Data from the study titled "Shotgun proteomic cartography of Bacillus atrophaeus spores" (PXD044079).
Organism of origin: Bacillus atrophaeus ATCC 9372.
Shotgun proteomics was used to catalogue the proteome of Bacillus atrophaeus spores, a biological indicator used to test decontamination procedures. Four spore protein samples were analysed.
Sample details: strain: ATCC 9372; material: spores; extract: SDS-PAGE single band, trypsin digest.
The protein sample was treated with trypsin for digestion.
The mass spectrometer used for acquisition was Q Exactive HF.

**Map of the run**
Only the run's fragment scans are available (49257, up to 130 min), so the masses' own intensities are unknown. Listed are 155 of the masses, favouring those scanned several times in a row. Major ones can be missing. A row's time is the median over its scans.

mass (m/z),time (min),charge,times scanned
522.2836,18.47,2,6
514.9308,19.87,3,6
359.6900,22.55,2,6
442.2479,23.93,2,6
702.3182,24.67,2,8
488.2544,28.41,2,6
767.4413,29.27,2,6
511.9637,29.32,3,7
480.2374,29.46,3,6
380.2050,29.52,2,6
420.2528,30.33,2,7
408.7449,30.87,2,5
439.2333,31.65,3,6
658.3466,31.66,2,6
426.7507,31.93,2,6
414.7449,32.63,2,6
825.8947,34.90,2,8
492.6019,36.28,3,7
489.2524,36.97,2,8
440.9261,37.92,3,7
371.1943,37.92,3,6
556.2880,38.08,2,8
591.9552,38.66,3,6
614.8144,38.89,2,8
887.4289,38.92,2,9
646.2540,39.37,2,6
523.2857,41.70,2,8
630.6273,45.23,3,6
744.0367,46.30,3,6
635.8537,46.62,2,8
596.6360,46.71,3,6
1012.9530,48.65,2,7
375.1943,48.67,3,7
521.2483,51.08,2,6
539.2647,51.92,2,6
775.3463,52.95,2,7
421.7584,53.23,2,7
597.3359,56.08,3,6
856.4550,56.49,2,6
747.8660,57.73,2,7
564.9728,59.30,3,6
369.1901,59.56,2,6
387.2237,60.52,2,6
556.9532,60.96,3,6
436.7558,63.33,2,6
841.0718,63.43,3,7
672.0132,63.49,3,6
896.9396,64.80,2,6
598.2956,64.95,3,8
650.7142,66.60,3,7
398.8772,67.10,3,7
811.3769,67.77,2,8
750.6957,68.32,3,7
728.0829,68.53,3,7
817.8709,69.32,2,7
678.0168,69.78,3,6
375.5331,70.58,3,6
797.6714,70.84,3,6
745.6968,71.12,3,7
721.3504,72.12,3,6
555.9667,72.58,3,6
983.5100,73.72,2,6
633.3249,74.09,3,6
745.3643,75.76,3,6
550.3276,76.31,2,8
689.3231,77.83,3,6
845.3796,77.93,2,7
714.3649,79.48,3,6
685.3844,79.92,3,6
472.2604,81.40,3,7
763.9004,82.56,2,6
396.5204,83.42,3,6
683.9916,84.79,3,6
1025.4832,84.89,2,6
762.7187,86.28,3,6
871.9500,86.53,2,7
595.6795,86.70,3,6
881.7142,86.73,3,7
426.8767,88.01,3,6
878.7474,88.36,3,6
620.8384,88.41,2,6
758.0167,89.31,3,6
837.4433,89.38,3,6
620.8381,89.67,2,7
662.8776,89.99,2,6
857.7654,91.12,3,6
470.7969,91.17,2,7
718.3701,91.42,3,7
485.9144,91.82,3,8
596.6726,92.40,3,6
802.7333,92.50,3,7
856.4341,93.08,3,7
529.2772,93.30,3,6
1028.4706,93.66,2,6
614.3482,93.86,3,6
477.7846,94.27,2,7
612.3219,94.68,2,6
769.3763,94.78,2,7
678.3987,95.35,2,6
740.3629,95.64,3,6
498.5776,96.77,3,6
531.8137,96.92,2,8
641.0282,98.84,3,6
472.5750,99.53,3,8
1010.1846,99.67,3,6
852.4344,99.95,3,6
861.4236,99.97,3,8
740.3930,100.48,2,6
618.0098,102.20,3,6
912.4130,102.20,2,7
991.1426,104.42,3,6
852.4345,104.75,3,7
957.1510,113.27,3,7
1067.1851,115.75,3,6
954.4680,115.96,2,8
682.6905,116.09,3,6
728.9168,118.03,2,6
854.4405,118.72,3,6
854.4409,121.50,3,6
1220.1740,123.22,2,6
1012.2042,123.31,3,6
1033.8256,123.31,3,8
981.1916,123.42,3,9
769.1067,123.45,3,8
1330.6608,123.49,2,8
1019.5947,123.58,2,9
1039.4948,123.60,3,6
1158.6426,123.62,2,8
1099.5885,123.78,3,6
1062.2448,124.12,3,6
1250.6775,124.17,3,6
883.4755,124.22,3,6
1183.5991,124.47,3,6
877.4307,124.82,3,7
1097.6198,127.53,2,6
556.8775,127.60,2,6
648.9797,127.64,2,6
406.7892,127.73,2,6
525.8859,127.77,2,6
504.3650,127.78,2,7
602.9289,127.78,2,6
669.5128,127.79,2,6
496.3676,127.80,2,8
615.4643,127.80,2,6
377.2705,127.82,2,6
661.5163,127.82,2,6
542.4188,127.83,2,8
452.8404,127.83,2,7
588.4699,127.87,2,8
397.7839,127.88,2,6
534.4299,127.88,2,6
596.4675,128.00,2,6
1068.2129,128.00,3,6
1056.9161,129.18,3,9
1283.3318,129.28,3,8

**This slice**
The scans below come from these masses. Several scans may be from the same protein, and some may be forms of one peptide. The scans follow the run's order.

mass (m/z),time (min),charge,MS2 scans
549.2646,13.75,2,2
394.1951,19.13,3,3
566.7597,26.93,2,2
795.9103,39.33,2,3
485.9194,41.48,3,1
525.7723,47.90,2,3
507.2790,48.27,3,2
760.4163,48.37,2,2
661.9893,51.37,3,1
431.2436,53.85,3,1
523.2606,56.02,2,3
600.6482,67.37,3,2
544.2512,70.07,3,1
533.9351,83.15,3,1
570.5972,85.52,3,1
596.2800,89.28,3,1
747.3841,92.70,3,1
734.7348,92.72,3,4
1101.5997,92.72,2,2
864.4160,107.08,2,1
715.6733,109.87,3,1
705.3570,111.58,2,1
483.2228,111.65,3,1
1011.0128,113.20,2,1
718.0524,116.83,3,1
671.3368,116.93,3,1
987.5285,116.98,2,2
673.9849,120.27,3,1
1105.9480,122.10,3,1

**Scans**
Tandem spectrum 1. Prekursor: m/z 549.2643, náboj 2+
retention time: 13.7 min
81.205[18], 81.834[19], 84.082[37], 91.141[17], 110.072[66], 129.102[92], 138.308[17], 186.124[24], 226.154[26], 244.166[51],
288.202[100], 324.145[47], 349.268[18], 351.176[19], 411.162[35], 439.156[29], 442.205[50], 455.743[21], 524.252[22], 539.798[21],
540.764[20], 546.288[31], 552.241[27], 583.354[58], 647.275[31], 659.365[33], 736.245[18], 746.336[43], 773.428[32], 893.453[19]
Peptide matches:
1) GEDHISNTPK | 90%
From: Glutamate--tRNA ligase (gltX, A0ABN3ZL38)
Assigned peaks:
- immonium K-NH3, 84.082
- immonium H, 110.072
- y1-H2O, 129.102
- y2-H2O, 226.154
- y2, 244.166
- a4, 411.162
- b4, 439.156
- y5, 546.288
- b5, 552.241
- y6, 659.365
- y8-H2O, 893.453

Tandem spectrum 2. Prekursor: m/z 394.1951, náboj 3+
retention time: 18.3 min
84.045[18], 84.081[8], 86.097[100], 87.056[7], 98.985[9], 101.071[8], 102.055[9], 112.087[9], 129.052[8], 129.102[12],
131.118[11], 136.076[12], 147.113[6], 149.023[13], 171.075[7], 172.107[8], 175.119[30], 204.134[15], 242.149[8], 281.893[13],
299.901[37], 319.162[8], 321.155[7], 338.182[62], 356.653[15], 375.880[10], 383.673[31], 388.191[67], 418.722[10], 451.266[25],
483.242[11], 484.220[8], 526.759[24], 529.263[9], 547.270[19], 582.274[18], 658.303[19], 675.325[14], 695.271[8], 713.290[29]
Peptide matches:
1) QSERNDIYR | 99%
From: Glutamate--tRNA ligase (gltX, A0ABN3ZL38)
Assigned peaks:
- immonium E-H2O, 84.045
- immonium L/I, 86.097
- immonium N, 87.056
- a1, 101.071
- immonium E, 102.055
- immonium R-NH3, 112.087
- immonium Y, 136.076
- y1, 175.119
- y2-NH3, 321.155
- y2, 338.182
- b6-H2O++, 356.653
- precursor-H2O+++, 388.191
- y6++, 418.722
- y3, 451.266
- y7++, 483.242
- y8++, 526.759
- b6-NH3, 713.290

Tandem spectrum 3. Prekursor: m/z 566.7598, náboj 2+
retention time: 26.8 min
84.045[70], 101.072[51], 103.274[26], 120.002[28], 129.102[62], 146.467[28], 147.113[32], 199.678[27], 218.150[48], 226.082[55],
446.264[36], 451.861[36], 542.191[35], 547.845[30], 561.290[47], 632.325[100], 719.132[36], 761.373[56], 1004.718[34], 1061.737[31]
Peptide matches:
1) ENQEADDLAK | 99%
From: RNase H type-1 domain-containing protein (BATR1942_08835, A0ABM5LY99)
Assigned peaks:
- immonium E-H2O, 84.045
- immonium Q, 101.072
- y1-H2O, 129.102
- y1, 147.113
- y2, 218.150
- b2-H2O, 226.082
- y4, 446.264
- y5, 561.290
- y6, 632.325
- y7, 761.373

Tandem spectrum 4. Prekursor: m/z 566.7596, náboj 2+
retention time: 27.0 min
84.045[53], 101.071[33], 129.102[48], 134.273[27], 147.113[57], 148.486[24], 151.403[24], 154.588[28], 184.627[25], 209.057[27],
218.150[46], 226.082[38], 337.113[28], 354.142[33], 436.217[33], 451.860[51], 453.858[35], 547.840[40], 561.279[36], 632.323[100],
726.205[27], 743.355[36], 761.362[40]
Same precursor as scan 3 and at about the same time. The peaks in common include that scan's y1, y2, y5, y6 and y7.
Peptide matches:
1) ENQEADDLAK | 99%
From: RNase H type-1 domain-containing protein (BATR1942_08835, A0ABM5LY99)
Assigned peaks:
- immonium E-H2O, 84.045
- immonium Q, 101.071
- y1-H2O, 129.102
- y1, 147.113
- y2, 218.150
- b2-H2O, 226.082
- b3-H2O, 354.142
- y8-H2O++, 436.217
- y5, 561.279
- y6, 632.323
- y7-H2O, 743.355
- y7, 761.362

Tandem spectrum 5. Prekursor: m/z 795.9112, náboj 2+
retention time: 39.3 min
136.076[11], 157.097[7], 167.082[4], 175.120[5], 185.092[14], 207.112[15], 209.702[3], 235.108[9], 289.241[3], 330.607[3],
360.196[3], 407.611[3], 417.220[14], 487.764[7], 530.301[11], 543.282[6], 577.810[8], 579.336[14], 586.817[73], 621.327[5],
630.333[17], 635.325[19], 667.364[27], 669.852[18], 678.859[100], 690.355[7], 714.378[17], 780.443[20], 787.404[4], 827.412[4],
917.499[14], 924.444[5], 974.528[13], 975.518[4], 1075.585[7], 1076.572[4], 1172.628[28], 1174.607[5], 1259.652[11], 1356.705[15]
Peptide matches:
1) YAPSPTGHLHIGNAR | 99%
From: Glutamate--tRNA ligase (gltX, A0ABN3ZL38)
Assigned peaks:
- immonium Y, 136.076
- PS-CO internal, 157.097
- PS-H2O internal, 167.082
- y1, 175.120
- PS internal, 185.092
- a2, 207.112
- b2, 235.108
- y3, 360.196
- y4, 417.220
- y9++, 487.764
- y5, 530.301
- y11-H2O++, 577.810
- y11++, 586.817
- y12-H2O++, 621.327
- y12++, 630.333
- y6, 667.364
- y13-H2O++, 669.852
- y13++, 678.859
- y14++, 714.378
- y7, 780.443
- precursor-NH3++, 787.404
- y8, 917.499
- b9, 924.444
- y9, 974.528
- y10, 1075.585
- y11, 1172.628
- b11, 1174.607
- y12, 1259.652
- y13, 1356.705

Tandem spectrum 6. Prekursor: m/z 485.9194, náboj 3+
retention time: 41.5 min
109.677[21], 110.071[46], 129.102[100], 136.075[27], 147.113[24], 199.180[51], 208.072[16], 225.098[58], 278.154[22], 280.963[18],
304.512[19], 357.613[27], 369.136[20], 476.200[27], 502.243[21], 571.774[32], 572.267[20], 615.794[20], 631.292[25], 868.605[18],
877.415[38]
Peptide matches:
1) ILSHQFVESHMK | 99%
From: RNase H type-1 domain-containing protein (BATR1942_08835, A0ABM5LY99)
Assigned peaks:
- immonium H, 110.071
- y1-H2O, 129.102
- y1, 147.113
- a2, 199.180
- y2, 278.154
- y4, 502.243
- y9++, 571.774
- y5, 631.292
- y7, 877.415

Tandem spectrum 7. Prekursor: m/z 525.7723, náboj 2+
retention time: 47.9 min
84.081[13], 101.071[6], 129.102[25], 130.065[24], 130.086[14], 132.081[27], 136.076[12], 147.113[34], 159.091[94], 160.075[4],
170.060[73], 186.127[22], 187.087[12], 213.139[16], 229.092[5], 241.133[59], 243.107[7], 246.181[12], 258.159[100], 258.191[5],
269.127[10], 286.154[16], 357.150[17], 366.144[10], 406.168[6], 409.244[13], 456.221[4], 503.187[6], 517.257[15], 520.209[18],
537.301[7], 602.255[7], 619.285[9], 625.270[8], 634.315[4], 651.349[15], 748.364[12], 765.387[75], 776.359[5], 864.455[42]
Peptide matches:
1) WVNNQYVK | 99%
From: Glutamate--tRNA ligase (gltX, A0ABN3ZL38)
Assigned peaks:
- immonium K-NH3, 84.081
- immonium Q, 101.071
- y1-H2O, 129.102
- y1-NH3, 130.086
- immonium Y, 136.076
- y1, 147.113
- immonium W, 159.091
- NN internal, 229.092
- NQ internal, 243.107
- y2, 246.181
- a2, 258.159
- b2, 286.154
- NNQ internal, 357.150
- NQY internal, 406.168
- y3, 409.244
- VNNQ internal, 456.221
- precursor-NH3++, 517.257
- y4, 537.301
- b5-NH3, 625.270
- y5-NH3, 634.315
- y5, 651.349
- y6-NH3, 748.364
- y6, 765.387
- y7, 864.455

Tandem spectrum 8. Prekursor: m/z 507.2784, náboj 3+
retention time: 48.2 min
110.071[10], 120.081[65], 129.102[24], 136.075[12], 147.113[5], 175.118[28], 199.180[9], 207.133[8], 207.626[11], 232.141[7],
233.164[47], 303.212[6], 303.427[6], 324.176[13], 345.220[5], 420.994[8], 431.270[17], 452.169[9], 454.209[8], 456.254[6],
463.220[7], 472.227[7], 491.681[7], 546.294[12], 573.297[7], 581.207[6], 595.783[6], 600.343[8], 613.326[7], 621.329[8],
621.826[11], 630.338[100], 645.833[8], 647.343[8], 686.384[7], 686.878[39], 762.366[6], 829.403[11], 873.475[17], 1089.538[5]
Peptide matches:
1) FIIRVEDTDQKR | 99%
From: Glutamate--tRNA ligase (gltX, A0ABN3ZL38)
Assigned peaks:
- immonium F, 120.081
- y1, 175.118
- y3-NH3++, 207.626
- a2, 233.164
- y2, 303.212
- y5++, 324.176
- y3, 431.270
- y4, 546.294
- y10-H2O++, 621.329
- y10-NH3++, 621.826
- y10++, 630.338
- y5, 647.343
- y11++, 686.878
- y6, 762.366
- b7, 873.475

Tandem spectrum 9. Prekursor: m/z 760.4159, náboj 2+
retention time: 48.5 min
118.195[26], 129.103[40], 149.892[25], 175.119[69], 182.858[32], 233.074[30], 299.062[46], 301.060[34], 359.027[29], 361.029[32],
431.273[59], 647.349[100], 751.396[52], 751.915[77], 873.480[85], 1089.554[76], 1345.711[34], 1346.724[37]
The same neutral mass as scan 8, at another charge and at about the same time. The peaks in common include scan 8's b7, y1, y3 and y5.
Peptide matches:
1) FIIRVEDTDQKR | 90%
From: Glutamate--tRNA ligase (gltX, A0ABN3ZL38)
Assigned peaks:
- y1, 175.119
- y3, 431.273
- y5, 647.349
- b7, 873.480
- b9, 1089.554
- b11, 1345.711
- b11 13C, 1346.724

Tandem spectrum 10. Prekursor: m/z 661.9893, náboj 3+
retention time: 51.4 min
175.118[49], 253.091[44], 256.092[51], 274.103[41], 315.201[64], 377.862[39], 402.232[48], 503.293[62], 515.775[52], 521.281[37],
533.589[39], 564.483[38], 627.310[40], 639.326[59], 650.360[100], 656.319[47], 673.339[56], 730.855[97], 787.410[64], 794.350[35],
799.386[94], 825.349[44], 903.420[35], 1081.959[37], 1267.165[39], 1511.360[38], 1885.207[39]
Peptide matches:
1) GTDLHDVSEKDHFTLNR | 99%
From: Cell wall oligopeptide ABC transporter (ATP binding protein) (BATR1942_04185, A0ABN3ZC44)
Assigned peaks:
- y1, 175.118
- HD internal, 253.091
- b3-H2O, 256.092
- b3, 274.103
- y4, 503.293
- y8++, 515.775
- y5, 650.360
- precursor-NH3+++, 656.319
- y11++, 673.339
- y12++, 730.855
- y6, 787.410
- y13++, 799.386

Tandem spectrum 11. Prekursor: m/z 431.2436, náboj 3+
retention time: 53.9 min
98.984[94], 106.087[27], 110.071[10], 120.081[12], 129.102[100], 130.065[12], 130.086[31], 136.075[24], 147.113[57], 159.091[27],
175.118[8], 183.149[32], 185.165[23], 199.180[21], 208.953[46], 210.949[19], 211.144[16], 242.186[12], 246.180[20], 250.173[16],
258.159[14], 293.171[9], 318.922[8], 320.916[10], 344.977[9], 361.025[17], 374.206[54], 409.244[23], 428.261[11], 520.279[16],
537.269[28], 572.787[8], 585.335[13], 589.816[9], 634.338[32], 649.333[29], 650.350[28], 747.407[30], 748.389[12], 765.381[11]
Against scan 7, this peptide measures about 241.18 Da heavier. The peaks in common include that scan's y1, y2, y3 and y6.
Peptide matches:
1) LKWVNNQYVK | 99%
From: Glutamate--tRNA ligase (gltX, A0ABN3ZL38)
Assigned peaks:
- y1-H2O, 129.102
- y1-NH3, 130.086
- immonium Y, 136.075
- y1, 147.113
- immonium W, 159.091
- b2, 242.186
- y2, 246.180
- y3, 409.244
- b3, 428.261
- y4-NH3, 520.279
- y9++, 589.816
- y6, 765.381

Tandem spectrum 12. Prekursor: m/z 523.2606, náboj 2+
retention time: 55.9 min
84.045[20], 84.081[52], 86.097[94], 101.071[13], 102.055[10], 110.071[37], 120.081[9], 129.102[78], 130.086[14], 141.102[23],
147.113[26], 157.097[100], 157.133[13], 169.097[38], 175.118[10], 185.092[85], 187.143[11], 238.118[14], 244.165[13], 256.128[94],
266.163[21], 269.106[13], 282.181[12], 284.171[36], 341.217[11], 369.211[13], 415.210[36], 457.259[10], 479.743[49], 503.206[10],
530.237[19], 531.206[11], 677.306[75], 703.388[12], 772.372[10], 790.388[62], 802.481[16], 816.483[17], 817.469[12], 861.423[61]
Peptide matches:
1) SPALFDMHK | 99%
From: Glutamate--tRNA ligase (gltX, A0ABN3ZL38)
Assigned peaks:
- immonium K-NH3, 84.081
- immonium L/I, 86.097
- immonium H, 110.071
- immonium F, 120.081
- y1-H2O, 129.102
- y1-NH3, 130.086
- PA-CO internal, 141.102
- y1, 147.113
- a2, 157.097
- PA internal, 169.097
- b2, 185.092
- b3-H2O, 238.118
- b3, 256.128
- MH internal, 269.106
- PAL internal, 282.181
- y2, 284.171
- a4, 341.217
- b4, 369.211
- y3, 415.210
- y8++, 479.743
- y4, 530.237
- y5, 677.306
- y6-H2O, 772.372
- y6, 790.388
- y7, 861.423

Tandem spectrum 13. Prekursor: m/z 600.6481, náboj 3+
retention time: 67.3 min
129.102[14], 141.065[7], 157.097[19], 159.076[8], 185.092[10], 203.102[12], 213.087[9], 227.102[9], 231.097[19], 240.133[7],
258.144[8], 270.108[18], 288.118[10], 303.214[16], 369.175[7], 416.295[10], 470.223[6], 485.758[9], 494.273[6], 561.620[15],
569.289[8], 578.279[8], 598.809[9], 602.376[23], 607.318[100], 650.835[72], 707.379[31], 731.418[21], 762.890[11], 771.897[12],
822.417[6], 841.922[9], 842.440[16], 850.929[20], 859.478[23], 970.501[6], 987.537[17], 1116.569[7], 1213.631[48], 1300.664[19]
Peptide matches:
1) VGTELSPEQQEWIRK | 99%
From: Glutamate--tRNA ligase (gltX, A0ABN3ZL38)
Assigned peaks:
- a2, 129.102
- GT-H2O internal, 141.065
- b2, 157.097
- GT internal, 159.076
- SP internal, 185.092
- TE-CO internal, 203.102
- TE-H2O internal, 213.087
- PE internal, 227.102
- TE internal, 231.097
- b3-H2O, 240.133
- b3, 258.144
- GTE-H2O internal, 270.108
- GTE internal, 288.118
- y2, 303.214
- b4-H2O, 369.175
- y3, 416.295
- y7-NH3++, 485.758
- y7++, 494.273
- b6-H2O, 569.289
- y9-NH3++, 598.809
- y4, 602.376
- y9++, 607.318
- y10++, 650.835
- y11++, 707.379
- y5, 731.418
- y12-H2O++, 762.890
- y12++, 771.897
- y13++, 822.417
- y14-H2O++, 841.922
- y14++, 850.929
- y6, 859.478
- y7-NH3, 970.501
- y7, 987.537
- y8, 1116.569
- y9, 1213.631
- y10, 1300.664

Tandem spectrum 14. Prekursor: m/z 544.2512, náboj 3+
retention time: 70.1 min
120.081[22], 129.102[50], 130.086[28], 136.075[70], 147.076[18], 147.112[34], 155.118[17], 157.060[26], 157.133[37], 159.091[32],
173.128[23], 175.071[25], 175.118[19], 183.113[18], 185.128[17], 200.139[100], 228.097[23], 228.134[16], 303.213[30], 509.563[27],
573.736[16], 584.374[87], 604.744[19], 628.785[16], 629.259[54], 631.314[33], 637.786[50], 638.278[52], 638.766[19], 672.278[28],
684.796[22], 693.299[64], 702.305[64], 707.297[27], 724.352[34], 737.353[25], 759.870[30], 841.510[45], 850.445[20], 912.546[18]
Peptide matches:
1) NIEGGEQSQLNYLK, carrying a calcium ion in place of two protons (+37.947 Da) at an undetermined site | 35%
From: Glutamate--tRNA ligase (gltX, A0ABN3ZL38), if the peptide is right
Assigned peaks:
- y1-H2O, 129.102
- y1-NH3, 130.086
- immonium Y, 136.075
- y1, 147.112
- a2, 200.139
- b2, 228.134
- y11-H2O++, 628.785
- y11++, 637.786
- y12-H2O++, 693.299
- y12++, 702.305

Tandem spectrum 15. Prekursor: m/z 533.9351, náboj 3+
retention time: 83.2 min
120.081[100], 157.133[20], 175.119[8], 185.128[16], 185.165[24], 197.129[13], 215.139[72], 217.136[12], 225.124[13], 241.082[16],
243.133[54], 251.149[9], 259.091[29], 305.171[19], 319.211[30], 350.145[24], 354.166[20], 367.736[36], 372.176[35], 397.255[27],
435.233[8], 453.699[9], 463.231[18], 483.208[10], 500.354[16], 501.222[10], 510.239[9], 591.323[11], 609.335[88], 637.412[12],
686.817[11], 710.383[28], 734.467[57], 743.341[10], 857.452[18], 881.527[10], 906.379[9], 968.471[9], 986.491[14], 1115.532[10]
Peptide matches:
1) LEELEEFTPDHIK | 99%
From: Glutamate--tRNA ligase (gltX, A0ABN3ZL38)
Assigned peaks:
- immonium F, 120.081
- a2, 215.139
- b2-H2O, 225.124
- EE-H2O internal, 241.082
- b2, 243.133
- HI internal, 251.149
- EE internal, 259.091
- y5++, 305.171
- PDH internal, 350.145
- b3-H2O, 354.166
- b3, 372.176
- y3, 397.255
- PDHI internal, 463.231
- y5-H2O, 591.323
- y5, 609.335
- y6, 710.383
- b6, 743.341
- y7, 857.452
- y8, 986.491
- y9, 1115.532

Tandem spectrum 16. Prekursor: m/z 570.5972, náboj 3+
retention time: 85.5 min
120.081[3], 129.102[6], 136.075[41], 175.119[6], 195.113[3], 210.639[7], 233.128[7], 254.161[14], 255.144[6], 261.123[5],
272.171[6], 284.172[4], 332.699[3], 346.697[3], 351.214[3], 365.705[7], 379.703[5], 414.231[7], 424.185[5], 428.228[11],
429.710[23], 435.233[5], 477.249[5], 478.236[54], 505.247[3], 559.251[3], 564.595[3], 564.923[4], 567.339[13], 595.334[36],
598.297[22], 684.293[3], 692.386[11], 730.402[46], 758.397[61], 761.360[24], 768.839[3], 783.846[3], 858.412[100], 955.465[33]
Peptide matches: unknown

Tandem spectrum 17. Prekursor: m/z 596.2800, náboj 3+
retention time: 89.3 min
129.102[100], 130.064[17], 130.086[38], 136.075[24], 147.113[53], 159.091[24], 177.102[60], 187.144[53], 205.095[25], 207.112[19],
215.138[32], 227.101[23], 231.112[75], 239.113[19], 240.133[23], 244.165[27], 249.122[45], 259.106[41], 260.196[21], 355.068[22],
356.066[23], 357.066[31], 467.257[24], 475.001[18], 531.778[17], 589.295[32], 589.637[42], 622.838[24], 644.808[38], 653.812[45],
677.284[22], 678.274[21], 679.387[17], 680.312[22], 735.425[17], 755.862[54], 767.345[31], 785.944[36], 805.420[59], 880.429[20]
Peptide matches:
1) EFGFEDEKGSNWTLK | 99%
From: RNase H type-1 domain-containing protein (BATR1942_08835, A0ABM5LY99)
Assigned peaks:
- y1-H2O, 129.102
- y1-NH3, 130.086
- y1, 147.113
- immonium W, 159.091
- a2, 249.122
- b2-H2O, 259.106
- y2, 260.196
- y8++, 467.257
- y9++, 531.778
- y10++, 589.295
- y11-H2O++, 644.808
- y11++, 653.812
- y13++, 755.862
- y7, 805.420

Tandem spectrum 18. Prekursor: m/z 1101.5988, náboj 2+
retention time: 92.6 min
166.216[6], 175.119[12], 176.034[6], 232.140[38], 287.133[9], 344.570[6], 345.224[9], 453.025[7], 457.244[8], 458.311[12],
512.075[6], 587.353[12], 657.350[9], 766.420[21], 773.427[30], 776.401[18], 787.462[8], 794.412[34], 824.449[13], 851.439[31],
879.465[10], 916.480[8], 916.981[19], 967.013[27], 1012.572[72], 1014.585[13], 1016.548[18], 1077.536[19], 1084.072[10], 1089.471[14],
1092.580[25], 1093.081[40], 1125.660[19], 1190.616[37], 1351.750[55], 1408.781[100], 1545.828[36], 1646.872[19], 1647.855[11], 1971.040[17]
Peptide matches:
1) VAVTGQTHGPELPQSIELIGR | 99%
From: Glutamate--tRNA ligase (gltX, A0ABN3ZL38)
Assigned peaks:
- y1, 175.119
- y2, 232.140
- TGQ internal, 287.133
- y3, 345.224
- y4, 458.311
- y5, 587.353
- b7, 657.350
- a8, 766.420
- y14++, 773.427
- b8-H2O, 776.401
- y7, 787.462
- b8, 794.412
- b9, 851.439
- y16-NH3++, 879.465
- y17++, 916.480
- y18++, 967.013
- y9, 1012.572
- y19++, 1016.548
- b11, 1077.536
- precursor-H2O++, 1092.580
- precursor-NH3++, 1093.081
- y10, 1125.660
- b12, 1190.616
- y12, 1351.750
- y13, 1408.781
- y14, 1545.828
- y15, 1646.872
- b19, 1971.040

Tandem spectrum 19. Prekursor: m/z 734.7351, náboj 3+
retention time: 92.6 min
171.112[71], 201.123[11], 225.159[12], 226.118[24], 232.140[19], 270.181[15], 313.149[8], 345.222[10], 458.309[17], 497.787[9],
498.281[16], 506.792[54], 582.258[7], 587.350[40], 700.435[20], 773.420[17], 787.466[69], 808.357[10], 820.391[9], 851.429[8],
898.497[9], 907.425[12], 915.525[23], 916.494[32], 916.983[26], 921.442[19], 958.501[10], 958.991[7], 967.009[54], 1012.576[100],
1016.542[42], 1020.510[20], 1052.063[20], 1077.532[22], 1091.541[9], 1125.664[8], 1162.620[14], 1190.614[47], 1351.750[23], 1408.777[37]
The same neutral mass as scan 18, in a different charge state and at about the same time. Recurring here: that scan's y7, y9, y10, y12, y13, y14++, y18++ and y19++.
Peptide matches:
1) VAVTGQTHGPELPQSIELIGR | 99%
From: Glutamate--tRNA ligase (gltX, A0ABN3ZL38)
Assigned peaks:
- b2, 171.112
- VT internal, 201.123
- PQ internal, 226.118
- y2, 232.140
- b3, 270.181
- PQS internal, 313.149
- y3, 345.222
- y4, 458.309
- y9-H2O++, 497.787
- y9-NH3++, 498.281
- y9++, 506.792
- y5, 587.350
- y6, 700.435
- y14++, 773.420
- y7, 787.466
- b9, 851.429
- y8-NH3, 898.497
- y8, 915.525
- y18-NH3++, 958.501
- y18++, 967.009
- y9, 1012.576
- y19++, 1016.542
- y20++, 1052.063
- b11, 1077.532
- y10, 1125.664
- a12, 1162.620
- b12, 1190.614
- y12, 1351.750
- y13, 1408.777

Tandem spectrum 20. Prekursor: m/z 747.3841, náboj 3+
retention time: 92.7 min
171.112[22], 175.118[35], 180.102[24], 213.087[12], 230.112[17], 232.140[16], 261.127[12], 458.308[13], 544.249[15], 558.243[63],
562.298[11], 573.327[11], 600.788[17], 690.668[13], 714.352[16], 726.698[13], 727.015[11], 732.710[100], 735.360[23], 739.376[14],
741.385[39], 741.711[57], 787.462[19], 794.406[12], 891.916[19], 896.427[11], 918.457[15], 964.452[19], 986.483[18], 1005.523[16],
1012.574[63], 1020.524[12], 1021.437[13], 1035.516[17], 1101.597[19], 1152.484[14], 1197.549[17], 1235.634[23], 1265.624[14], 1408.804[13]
Peptide matches:
1) VAVTGQTHGPELPQSIELIGR, carrying a calcium ion in place of two protons (+37.947 Da) at an undetermined site | 40%
From: Glutamate--tRNA ligase (gltX, A0ABN3ZL38), if the peptide is right
Assigned peaks:
- b2, 171.112
- y1, 175.118
- QT internal, 230.112
- y2, 232.140
- y4, 458.308
- b11++, 558.243
- y20+++, 714.352
- precursor-NH3+++, 741.711
- y7, 787.462
- b8, 794.406
- b17++, 891.916
- y9, 1012.574
- y19++, 1035.516

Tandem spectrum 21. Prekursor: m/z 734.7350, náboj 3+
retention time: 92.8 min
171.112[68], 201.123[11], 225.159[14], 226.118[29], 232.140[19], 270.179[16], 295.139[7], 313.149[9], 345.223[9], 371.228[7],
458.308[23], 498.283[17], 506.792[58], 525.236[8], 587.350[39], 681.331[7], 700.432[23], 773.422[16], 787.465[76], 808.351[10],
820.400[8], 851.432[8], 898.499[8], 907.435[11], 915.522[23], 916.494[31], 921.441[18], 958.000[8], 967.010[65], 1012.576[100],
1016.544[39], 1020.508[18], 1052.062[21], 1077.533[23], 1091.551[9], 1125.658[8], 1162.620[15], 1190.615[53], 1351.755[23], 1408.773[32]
Same neutral mass as scan 18, in a different charge state and at about the same time. The peaks in common include scan 18's y7, y9, y10, y12, y13, y14++, y18++ and y19++.
Peptide matches:
1) VAVTGQTHGPELPQSIELIGR | 99%
From: Glutamate--tRNA ligase (gltX, A0ABN3ZL38)
Assigned peaks:
- b2, 171.112
- VT internal, 201.123
- PQ internal, 226.118
- y2, 232.140
- b3, 270.179
- PQS-H2O internal, 295.139
- PQS internal, 313.149
- y3, 345.223
- b4, 371.228
- y4, 458.308
- y9-NH3++, 498.283
- y9++, 506.792
- y5, 587.350
- y6, 700.432
- y14++, 773.422
- y7, 787.465
- b9, 851.432
- y8-NH3, 898.499
- y8, 915.522
- y18-H2O++, 958.000
- y18++, 967.010
- y9, 1012.576
- y19++, 1016.544
- y20++, 1052.062
- b11, 1077.533
- y10, 1125.658
- a12, 1162.620
- b12, 1190.615
- y12, 1351.755
- y13, 1408.773

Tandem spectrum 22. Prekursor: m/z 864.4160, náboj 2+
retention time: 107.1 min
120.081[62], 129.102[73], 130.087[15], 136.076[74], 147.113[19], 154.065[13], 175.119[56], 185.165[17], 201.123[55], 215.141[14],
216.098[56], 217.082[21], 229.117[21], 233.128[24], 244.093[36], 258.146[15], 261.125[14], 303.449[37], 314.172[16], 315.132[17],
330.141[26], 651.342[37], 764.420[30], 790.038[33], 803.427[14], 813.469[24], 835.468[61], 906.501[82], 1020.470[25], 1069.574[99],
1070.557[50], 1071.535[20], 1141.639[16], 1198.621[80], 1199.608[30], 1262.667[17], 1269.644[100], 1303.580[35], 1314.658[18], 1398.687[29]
Peptide matches:
1) TNNEAEYAALYEALR | 99%
From: RNase H type-1 domain-containing protein (BATR1942_08835, A0ABM5LY99)
Assigned peaks:
- immonium Y, 136.076
- y1, 175.119
- b2, 216.098
- NE internal, 244.093
- EAL internal, 314.172
- NEA internal, 315.132
- b3, 330.141
- y5, 651.342
- y6, 764.420
- y7, 835.468
- y8, 906.501
- y9, 1069.574
- y10, 1198.621
- y11, 1269.644
- y12, 1398.687

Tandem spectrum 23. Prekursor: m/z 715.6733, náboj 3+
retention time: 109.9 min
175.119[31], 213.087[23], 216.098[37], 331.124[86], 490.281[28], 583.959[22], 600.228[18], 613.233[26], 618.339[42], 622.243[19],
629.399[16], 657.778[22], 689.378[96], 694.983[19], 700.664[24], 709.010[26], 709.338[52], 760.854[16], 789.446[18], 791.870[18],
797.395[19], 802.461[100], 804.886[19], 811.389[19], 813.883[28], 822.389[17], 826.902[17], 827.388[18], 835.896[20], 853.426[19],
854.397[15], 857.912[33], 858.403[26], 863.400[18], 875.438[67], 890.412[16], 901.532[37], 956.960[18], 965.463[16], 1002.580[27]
Peptide matches: unknown

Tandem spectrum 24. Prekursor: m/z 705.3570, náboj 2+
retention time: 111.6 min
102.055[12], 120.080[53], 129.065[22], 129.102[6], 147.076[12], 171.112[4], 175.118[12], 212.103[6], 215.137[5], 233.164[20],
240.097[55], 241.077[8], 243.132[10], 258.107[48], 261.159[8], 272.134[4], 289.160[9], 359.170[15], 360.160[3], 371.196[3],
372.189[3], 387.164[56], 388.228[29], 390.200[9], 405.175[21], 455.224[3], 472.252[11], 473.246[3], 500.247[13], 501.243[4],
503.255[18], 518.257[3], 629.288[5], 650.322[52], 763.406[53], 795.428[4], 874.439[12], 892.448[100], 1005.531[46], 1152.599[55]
Peptide matches:
1) EQFIEIFDVNR | 99%
From: Glutamate--tRNA ligase (gltX, A0ABN3ZL38)
Assigned peaks:
- a1, 102.055
- immonium F, 120.080
- y1, 175.118
- IE-CO internal, 215.137
- FI-CO internal, 233.164
- b2-H2O, 240.097
- b2-NH3, 241.077
- IE internal, 243.132
- b2, 258.107
- FI internal, 261.159
- y2-NH3, 272.134
- y2, 289.160
- FIE-H2O internal, 372.189
- b3-H2O, 387.164
- y3, 388.228
- FIE internal, 390.200
- b3, 405.175
- b4-H2O, 500.247
- y4, 503.255
- b4, 518.257
- b5-H2O, 629.288
- y5, 650.322
- y6, 763.406
- y7-H2O, 874.439
- y7, 892.448
- y8, 1005.531
- y9, 1152.599

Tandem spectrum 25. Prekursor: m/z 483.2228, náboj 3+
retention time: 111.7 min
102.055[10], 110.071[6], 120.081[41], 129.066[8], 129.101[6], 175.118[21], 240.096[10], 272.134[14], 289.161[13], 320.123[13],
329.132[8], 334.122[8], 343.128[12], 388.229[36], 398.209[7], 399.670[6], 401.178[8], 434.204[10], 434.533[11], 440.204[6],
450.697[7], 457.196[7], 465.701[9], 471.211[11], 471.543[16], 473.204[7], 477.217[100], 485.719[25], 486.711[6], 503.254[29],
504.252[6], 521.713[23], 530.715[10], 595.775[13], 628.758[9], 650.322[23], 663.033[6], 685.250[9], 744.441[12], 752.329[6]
Relative to scan 24, this peptide measures about 37.95 Da heavier. The peaks in common include that scan's y1, y2, y3, y4 and y5.
Peptide matches:
1) EQFIEIFDVNR and a calcium ion in place of two protons (+37.947 Da), position not fixed by the fragments | 90%
From: Glutamate--tRNA ligase (gltX, A0ABN3ZL38)
Assigned peaks:
- a1, 102.055
- immonium F, 120.081
- y1, 175.118
- b2-H2O, 240.096
- y2-NH3, 272.134
- y2, 289.161
- y3, 388.229
- y10+++, 440.204
- y7++, 465.701
- precursor-H2O+++, 477.217
- y4, 503.254
- y9++, 595.775
- y5, 650.322
- b5, 685.250

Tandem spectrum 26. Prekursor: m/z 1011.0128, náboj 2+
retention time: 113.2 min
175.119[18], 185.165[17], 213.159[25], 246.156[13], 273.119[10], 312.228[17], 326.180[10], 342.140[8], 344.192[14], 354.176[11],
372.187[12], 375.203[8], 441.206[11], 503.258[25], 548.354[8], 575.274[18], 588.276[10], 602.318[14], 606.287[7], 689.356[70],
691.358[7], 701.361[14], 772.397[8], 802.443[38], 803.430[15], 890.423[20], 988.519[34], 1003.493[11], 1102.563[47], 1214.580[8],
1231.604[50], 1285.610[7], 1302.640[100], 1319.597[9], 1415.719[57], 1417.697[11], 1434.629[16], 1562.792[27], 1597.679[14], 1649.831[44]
Peptide matches:
1) GTGGVSFLAENWISVQEAR | 99%
From: RNase H type-1 domain-containing protein (BATR1942_08835, A0ABM5LY99)
Assigned peaks:
- y1, 175.119
- y2, 246.156
- b4, 273.119
- a5, 344.192
- b5-H2O, 354.176
- b5, 372.187
- b6-H2O, 441.206
- y4, 503.258
- b7-H2O, 588.276
- b7, 606.287
- y6, 689.356
- b8-H2O, 701.361
- b9-H2O, 772.397
- y7, 802.443
- y8, 988.519
- y9, 1102.563
- y10-NH3, 1214.580
- y10, 1231.604
- y11-NH3, 1285.610
- y11, 1302.640
- y12, 1415.719
- y13, 1562.792
- y14, 1649.831
Likely co-fragmented peptide: LVVLYDSNDISLDGDLDR [z=2] - b2 213.159, b3 312.228, y5 575.274, y8 890.423, y12 1319.597, y13 1434.629

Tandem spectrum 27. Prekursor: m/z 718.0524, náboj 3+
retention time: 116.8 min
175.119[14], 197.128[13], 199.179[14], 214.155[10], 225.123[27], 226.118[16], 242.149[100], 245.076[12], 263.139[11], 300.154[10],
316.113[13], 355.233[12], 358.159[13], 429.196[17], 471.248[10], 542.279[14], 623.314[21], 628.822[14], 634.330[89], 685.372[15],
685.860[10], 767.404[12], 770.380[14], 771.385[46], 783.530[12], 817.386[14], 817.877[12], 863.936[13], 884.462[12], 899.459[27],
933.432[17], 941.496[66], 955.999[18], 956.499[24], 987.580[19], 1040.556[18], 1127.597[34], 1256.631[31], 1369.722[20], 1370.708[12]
Peptide matches:
1) LQIADELLESVGLHPAFGSR | 99%
From: Cell wall oligopeptide ABC transporter (ATP binding protein) (BATR1942_04185, A0ABN3ZC44)
Assigned peaks:
- y1, 175.119
- a2, 214.155
- b2-NH3, 225.123
- b2, 242.149
- DE internal, 245.076
- IAD internal, 300.154
- ADE internal, 316.113
- b3, 355.233
- DEL internal, 358.159
- IADE internal, 429.196
- y9++, 471.248
- y12++, 628.822
- y6, 634.330
- y13++, 685.372
- y7, 771.385
- y16++, 863.936
- y8, 884.462
- y17++, 899.459
- y9, 941.496
- y18++, 955.999
- y18++ 13C, 956.499
- y10, 1040.556
- y11, 1127.597
- y12, 1256.631
- y13, 1369.722

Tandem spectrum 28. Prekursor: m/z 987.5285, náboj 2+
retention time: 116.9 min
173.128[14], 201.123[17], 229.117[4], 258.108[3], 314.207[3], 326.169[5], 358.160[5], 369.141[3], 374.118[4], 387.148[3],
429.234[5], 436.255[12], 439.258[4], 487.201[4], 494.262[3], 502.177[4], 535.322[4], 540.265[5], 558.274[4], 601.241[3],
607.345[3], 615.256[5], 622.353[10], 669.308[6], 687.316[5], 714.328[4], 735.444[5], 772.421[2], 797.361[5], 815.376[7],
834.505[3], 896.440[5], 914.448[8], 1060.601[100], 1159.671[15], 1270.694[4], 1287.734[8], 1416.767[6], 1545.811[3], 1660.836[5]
Peptide matches:
1) TVLDEEQVPEVLSVFAAK | 99%
From: Glutamate--tRNA ligase (gltX, A0ABN3ZL38)
Assigned peaks:
- a2, 173.128
- b2, 201.123
- LD internal, 229.117
- EQ internal, 258.108
- b3, 314.207
- VPE internal, 326.169
- LDE internal, 358.160
- EEQ-H2O internal, 369.141
- DEE internal, 374.118
- EEQ internal, 387.148
- b4, 429.234
- y4, 436.255
- LDEE internal, 487.201
- DEEQ internal, 502.177
- y5, 535.322
- b5-H2O, 540.265
- b5, 558.274
- y6, 622.353
- b6-H2O, 669.308
- b6, 687.316
- y7, 735.444
- b7-H2O, 797.361
- b7, 815.376
- y8, 834.505
- b8-H2O, 896.440
- b8, 914.448
- y10, 1060.601
- y11, 1159.671
- y12-NH3, 1270.694
- y12, 1287.734
- y13, 1416.767
- y14, 1545.811
- y15, 1660.836

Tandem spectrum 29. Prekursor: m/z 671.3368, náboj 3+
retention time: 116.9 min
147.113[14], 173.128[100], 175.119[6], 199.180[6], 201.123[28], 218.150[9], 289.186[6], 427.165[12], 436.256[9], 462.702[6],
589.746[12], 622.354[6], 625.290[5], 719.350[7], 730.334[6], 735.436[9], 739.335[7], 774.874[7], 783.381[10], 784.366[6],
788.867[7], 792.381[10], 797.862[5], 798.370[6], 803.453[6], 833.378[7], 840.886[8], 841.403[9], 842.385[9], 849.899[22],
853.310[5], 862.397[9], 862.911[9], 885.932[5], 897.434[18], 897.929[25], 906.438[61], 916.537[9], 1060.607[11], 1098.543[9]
Compared with scan 28, this peptide measures about 37.95 Da heavier. The peaks in common include scan 28's b2, y4, y6, y7 and y10. Shifted by that mass: scan 28's b7 to 853.310.
Peptide matches:
1) TVLDEEQVPEVLSVFAAK + a calcium ion in place of two protons (+37.947 Da) (site open) | 90%
From: Glutamate--tRNA ligase (gltX, A0ABN3ZL38)
Assigned peaks:
- y1, 147.113
- a2, 173.128
- b2, 201.123
- y2, 218.150
- y3, 289.186
- y4, 436.256
- y6, 622.354
- y13-NH3++, 719.350
- y7, 735.436
- y14-H2O++, 783.381
- y14++, 792.381
- y15-H2O++, 840.886
- y15++, 849.899
- b7, 853.310
- y16-H2O++, 897.434
- y16-NH3++, 897.929
- y16++, 906.438
- y10, 1060.607

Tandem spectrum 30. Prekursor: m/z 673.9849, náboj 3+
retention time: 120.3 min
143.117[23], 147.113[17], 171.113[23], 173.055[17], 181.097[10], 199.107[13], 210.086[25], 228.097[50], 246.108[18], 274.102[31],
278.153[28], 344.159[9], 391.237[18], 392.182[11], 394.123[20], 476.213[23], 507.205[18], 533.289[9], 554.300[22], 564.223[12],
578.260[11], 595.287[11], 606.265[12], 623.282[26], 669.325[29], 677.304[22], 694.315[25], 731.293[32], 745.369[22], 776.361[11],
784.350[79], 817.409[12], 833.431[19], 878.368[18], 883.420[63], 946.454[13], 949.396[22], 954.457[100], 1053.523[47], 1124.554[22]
Peptide matches:
1) DGTPTYNFAVAVDDYLMK | 99%
From: Glutamate--tRNA ligase (gltX, A0ABN3ZL38)
Assigned peaks:
- AV-CO internal, 143.117
- y1, 147.113
- AV internal, 171.113
- b2, 173.055
- TP-H2O internal, 181.097
- TP internal, 199.107
- a3, 246.108
- b3, 274.102
- y2, 278.153
- y3, 391.237
- DYL internal, 392.182
- DDY internal, 394.123
- PTYN internal, 476.213
- DDYL internal, 507.205
- y4, 554.300
- PTYNF internal, 623.282
- y5, 669.325
- PTYNFA internal, 694.315
- b7-H2O, 731.293
- y6, 784.350
- b8-H2O, 878.368
- y7, 883.420
- b9-H2O, 949.396
- y8, 954.457
- y9, 1053.523
- y10, 1124.554

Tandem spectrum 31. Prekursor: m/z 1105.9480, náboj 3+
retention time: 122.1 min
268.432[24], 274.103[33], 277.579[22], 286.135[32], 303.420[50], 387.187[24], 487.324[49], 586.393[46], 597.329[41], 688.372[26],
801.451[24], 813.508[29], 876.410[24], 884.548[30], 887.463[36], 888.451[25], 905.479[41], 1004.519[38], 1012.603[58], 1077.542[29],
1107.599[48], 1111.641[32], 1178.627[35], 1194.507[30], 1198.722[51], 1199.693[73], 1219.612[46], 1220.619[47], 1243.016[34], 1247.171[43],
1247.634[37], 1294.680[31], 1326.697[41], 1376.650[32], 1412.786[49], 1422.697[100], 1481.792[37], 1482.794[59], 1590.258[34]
Peptide matches:
1) ALSLHPEFIVADEPISALDVSVQAQVVNLLK | 90%
From: Cell wall oligopeptide ABC transporter (ATP binding protein) (BATR1942_04185, A0ABN3ZC44)
Assigned peaks:
- VAD internal, 286.135
- y4, 487.324
- y5, 586.393
- y7, 813.508
- y8, 884.548
- y9, 1012.603
- b10, 1107.599
- b11, 1178.627
- y11, 1198.722
- y13, 1412.786
- b13, 1422.697

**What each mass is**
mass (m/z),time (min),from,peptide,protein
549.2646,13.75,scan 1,GEDHISNTPK,gltX
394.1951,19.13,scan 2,QSERNDIYR,gltX
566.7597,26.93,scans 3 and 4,ENQEADDLAK,RNase H type-1 domain-containing protein (A0ABM5LY99)
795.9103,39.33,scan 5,YAPSPTGHLHIGNAR,gltX
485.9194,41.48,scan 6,ILSHQFVESHMK,RNase H type-1 domain-containing protein (A0ABM5LY99)
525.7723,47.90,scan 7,WVNNQYVK,gltX
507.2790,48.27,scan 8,FIIRVEDTDQKR,gltX
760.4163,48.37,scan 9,FIIRVEDTDQKR,gltX
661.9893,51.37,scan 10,GTDLHDVSEKDHFTLNR,Cell wall oligopeptide ABC transporter (ATP binding protein) (A0ABN3ZC44)
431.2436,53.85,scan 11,LKWVNNQYVK,gltX
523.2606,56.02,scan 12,SPALFDMHK,gltX
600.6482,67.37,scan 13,VGTELSPEQQEWIRK,gltX
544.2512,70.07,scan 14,NIEGGEQSQLNYLK with a calcium ion in place of two protons (+37.947 Da); the site is not settled (only a guess),"gltX, if the peptide is right"
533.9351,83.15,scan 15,LEELEEFTPDHIK,gltX
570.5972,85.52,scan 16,not assigned,-
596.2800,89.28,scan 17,EFGFEDEKGSNWTLK,RNase H type-1 domain-containing protein (A0ABM5LY99)
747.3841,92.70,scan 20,VAVTGQTHGPELPQSIELIGR + a calcium ion in place of two protons (+37.947 Da) (site open) (only a guess),"gltX, if the peptide is right"
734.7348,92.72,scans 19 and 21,VAVTGQTHGPELPQSIELIGR,gltX
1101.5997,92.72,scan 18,VAVTGQTHGPELPQSIELIGR,gltX
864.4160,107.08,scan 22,TNNEAEYAALYEALR,RNase H type-1 domain-containing protein (A0ABM5LY99)
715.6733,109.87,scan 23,not assigned,-
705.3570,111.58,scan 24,EQFIEIFDVNR,gltX
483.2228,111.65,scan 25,EQFIEIFDVNR + a calcium ion in place of two protons (+37.947 Da) (site open),gltX
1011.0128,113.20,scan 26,GTGGVSFLAENWISVQEAR,RNase H type-1 domain-containing protein (A0ABM5LY99)
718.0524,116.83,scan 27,LQIADELLESVGLHPAFGSR,Cell wall oligopeptide ABC transporter (ATP binding protein) (A0ABN3ZC44)
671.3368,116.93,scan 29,TVLDEEQVPEVLSVFAAK with a calcium ion in place of two protons (+37.947 Da); the site is not settled,gltX
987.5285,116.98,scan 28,TVLDEEQVPEVLSVFAAK,gltX
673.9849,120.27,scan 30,DGTPTYNFAVAVDDYLMK,gltX
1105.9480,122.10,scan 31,ALSLHPEFIVADEPISALDVSVQAQVVNLLK,Cell wall oligopeptide ABC transporter (ATP binding protein) (A0ABN3ZC44)

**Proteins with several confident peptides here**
- Scans 1, 2, 5, 7, 8, 9, 11, 12, 13, 15, 18, 19, 21, 24, 25, 28, 29 and 30: 13 peptides of Glutamate--tRNA ligase (gltX, A0ABN3ZL38). These scans cover residues 9-23, 39-50, 85-93, 191-208, 215-224, 298-308, 312-330, 351-365, 400-430 and 453-473 of its 483 residues. Scans 14 and 20 may belong here too.
- Scans 3, 4, 6, 17, 22 and 26: 5 peptides of RNase H type-1 domain-containing protein (BATR1942_08835, A0ABM5LY99). These scans cover residues 13-31, 45-59, 117-131, 194-203 and 205-216 of its 223 residues.
- Scans 10, 27 and 31: 3 peptides of Cell wall oligopeptide ABC transporter (ATP binding protein) (BATR1942_04185, A0ABN3ZC44). These scans cover residues 72-88, 128-147 and 165-195 of its 334 residues.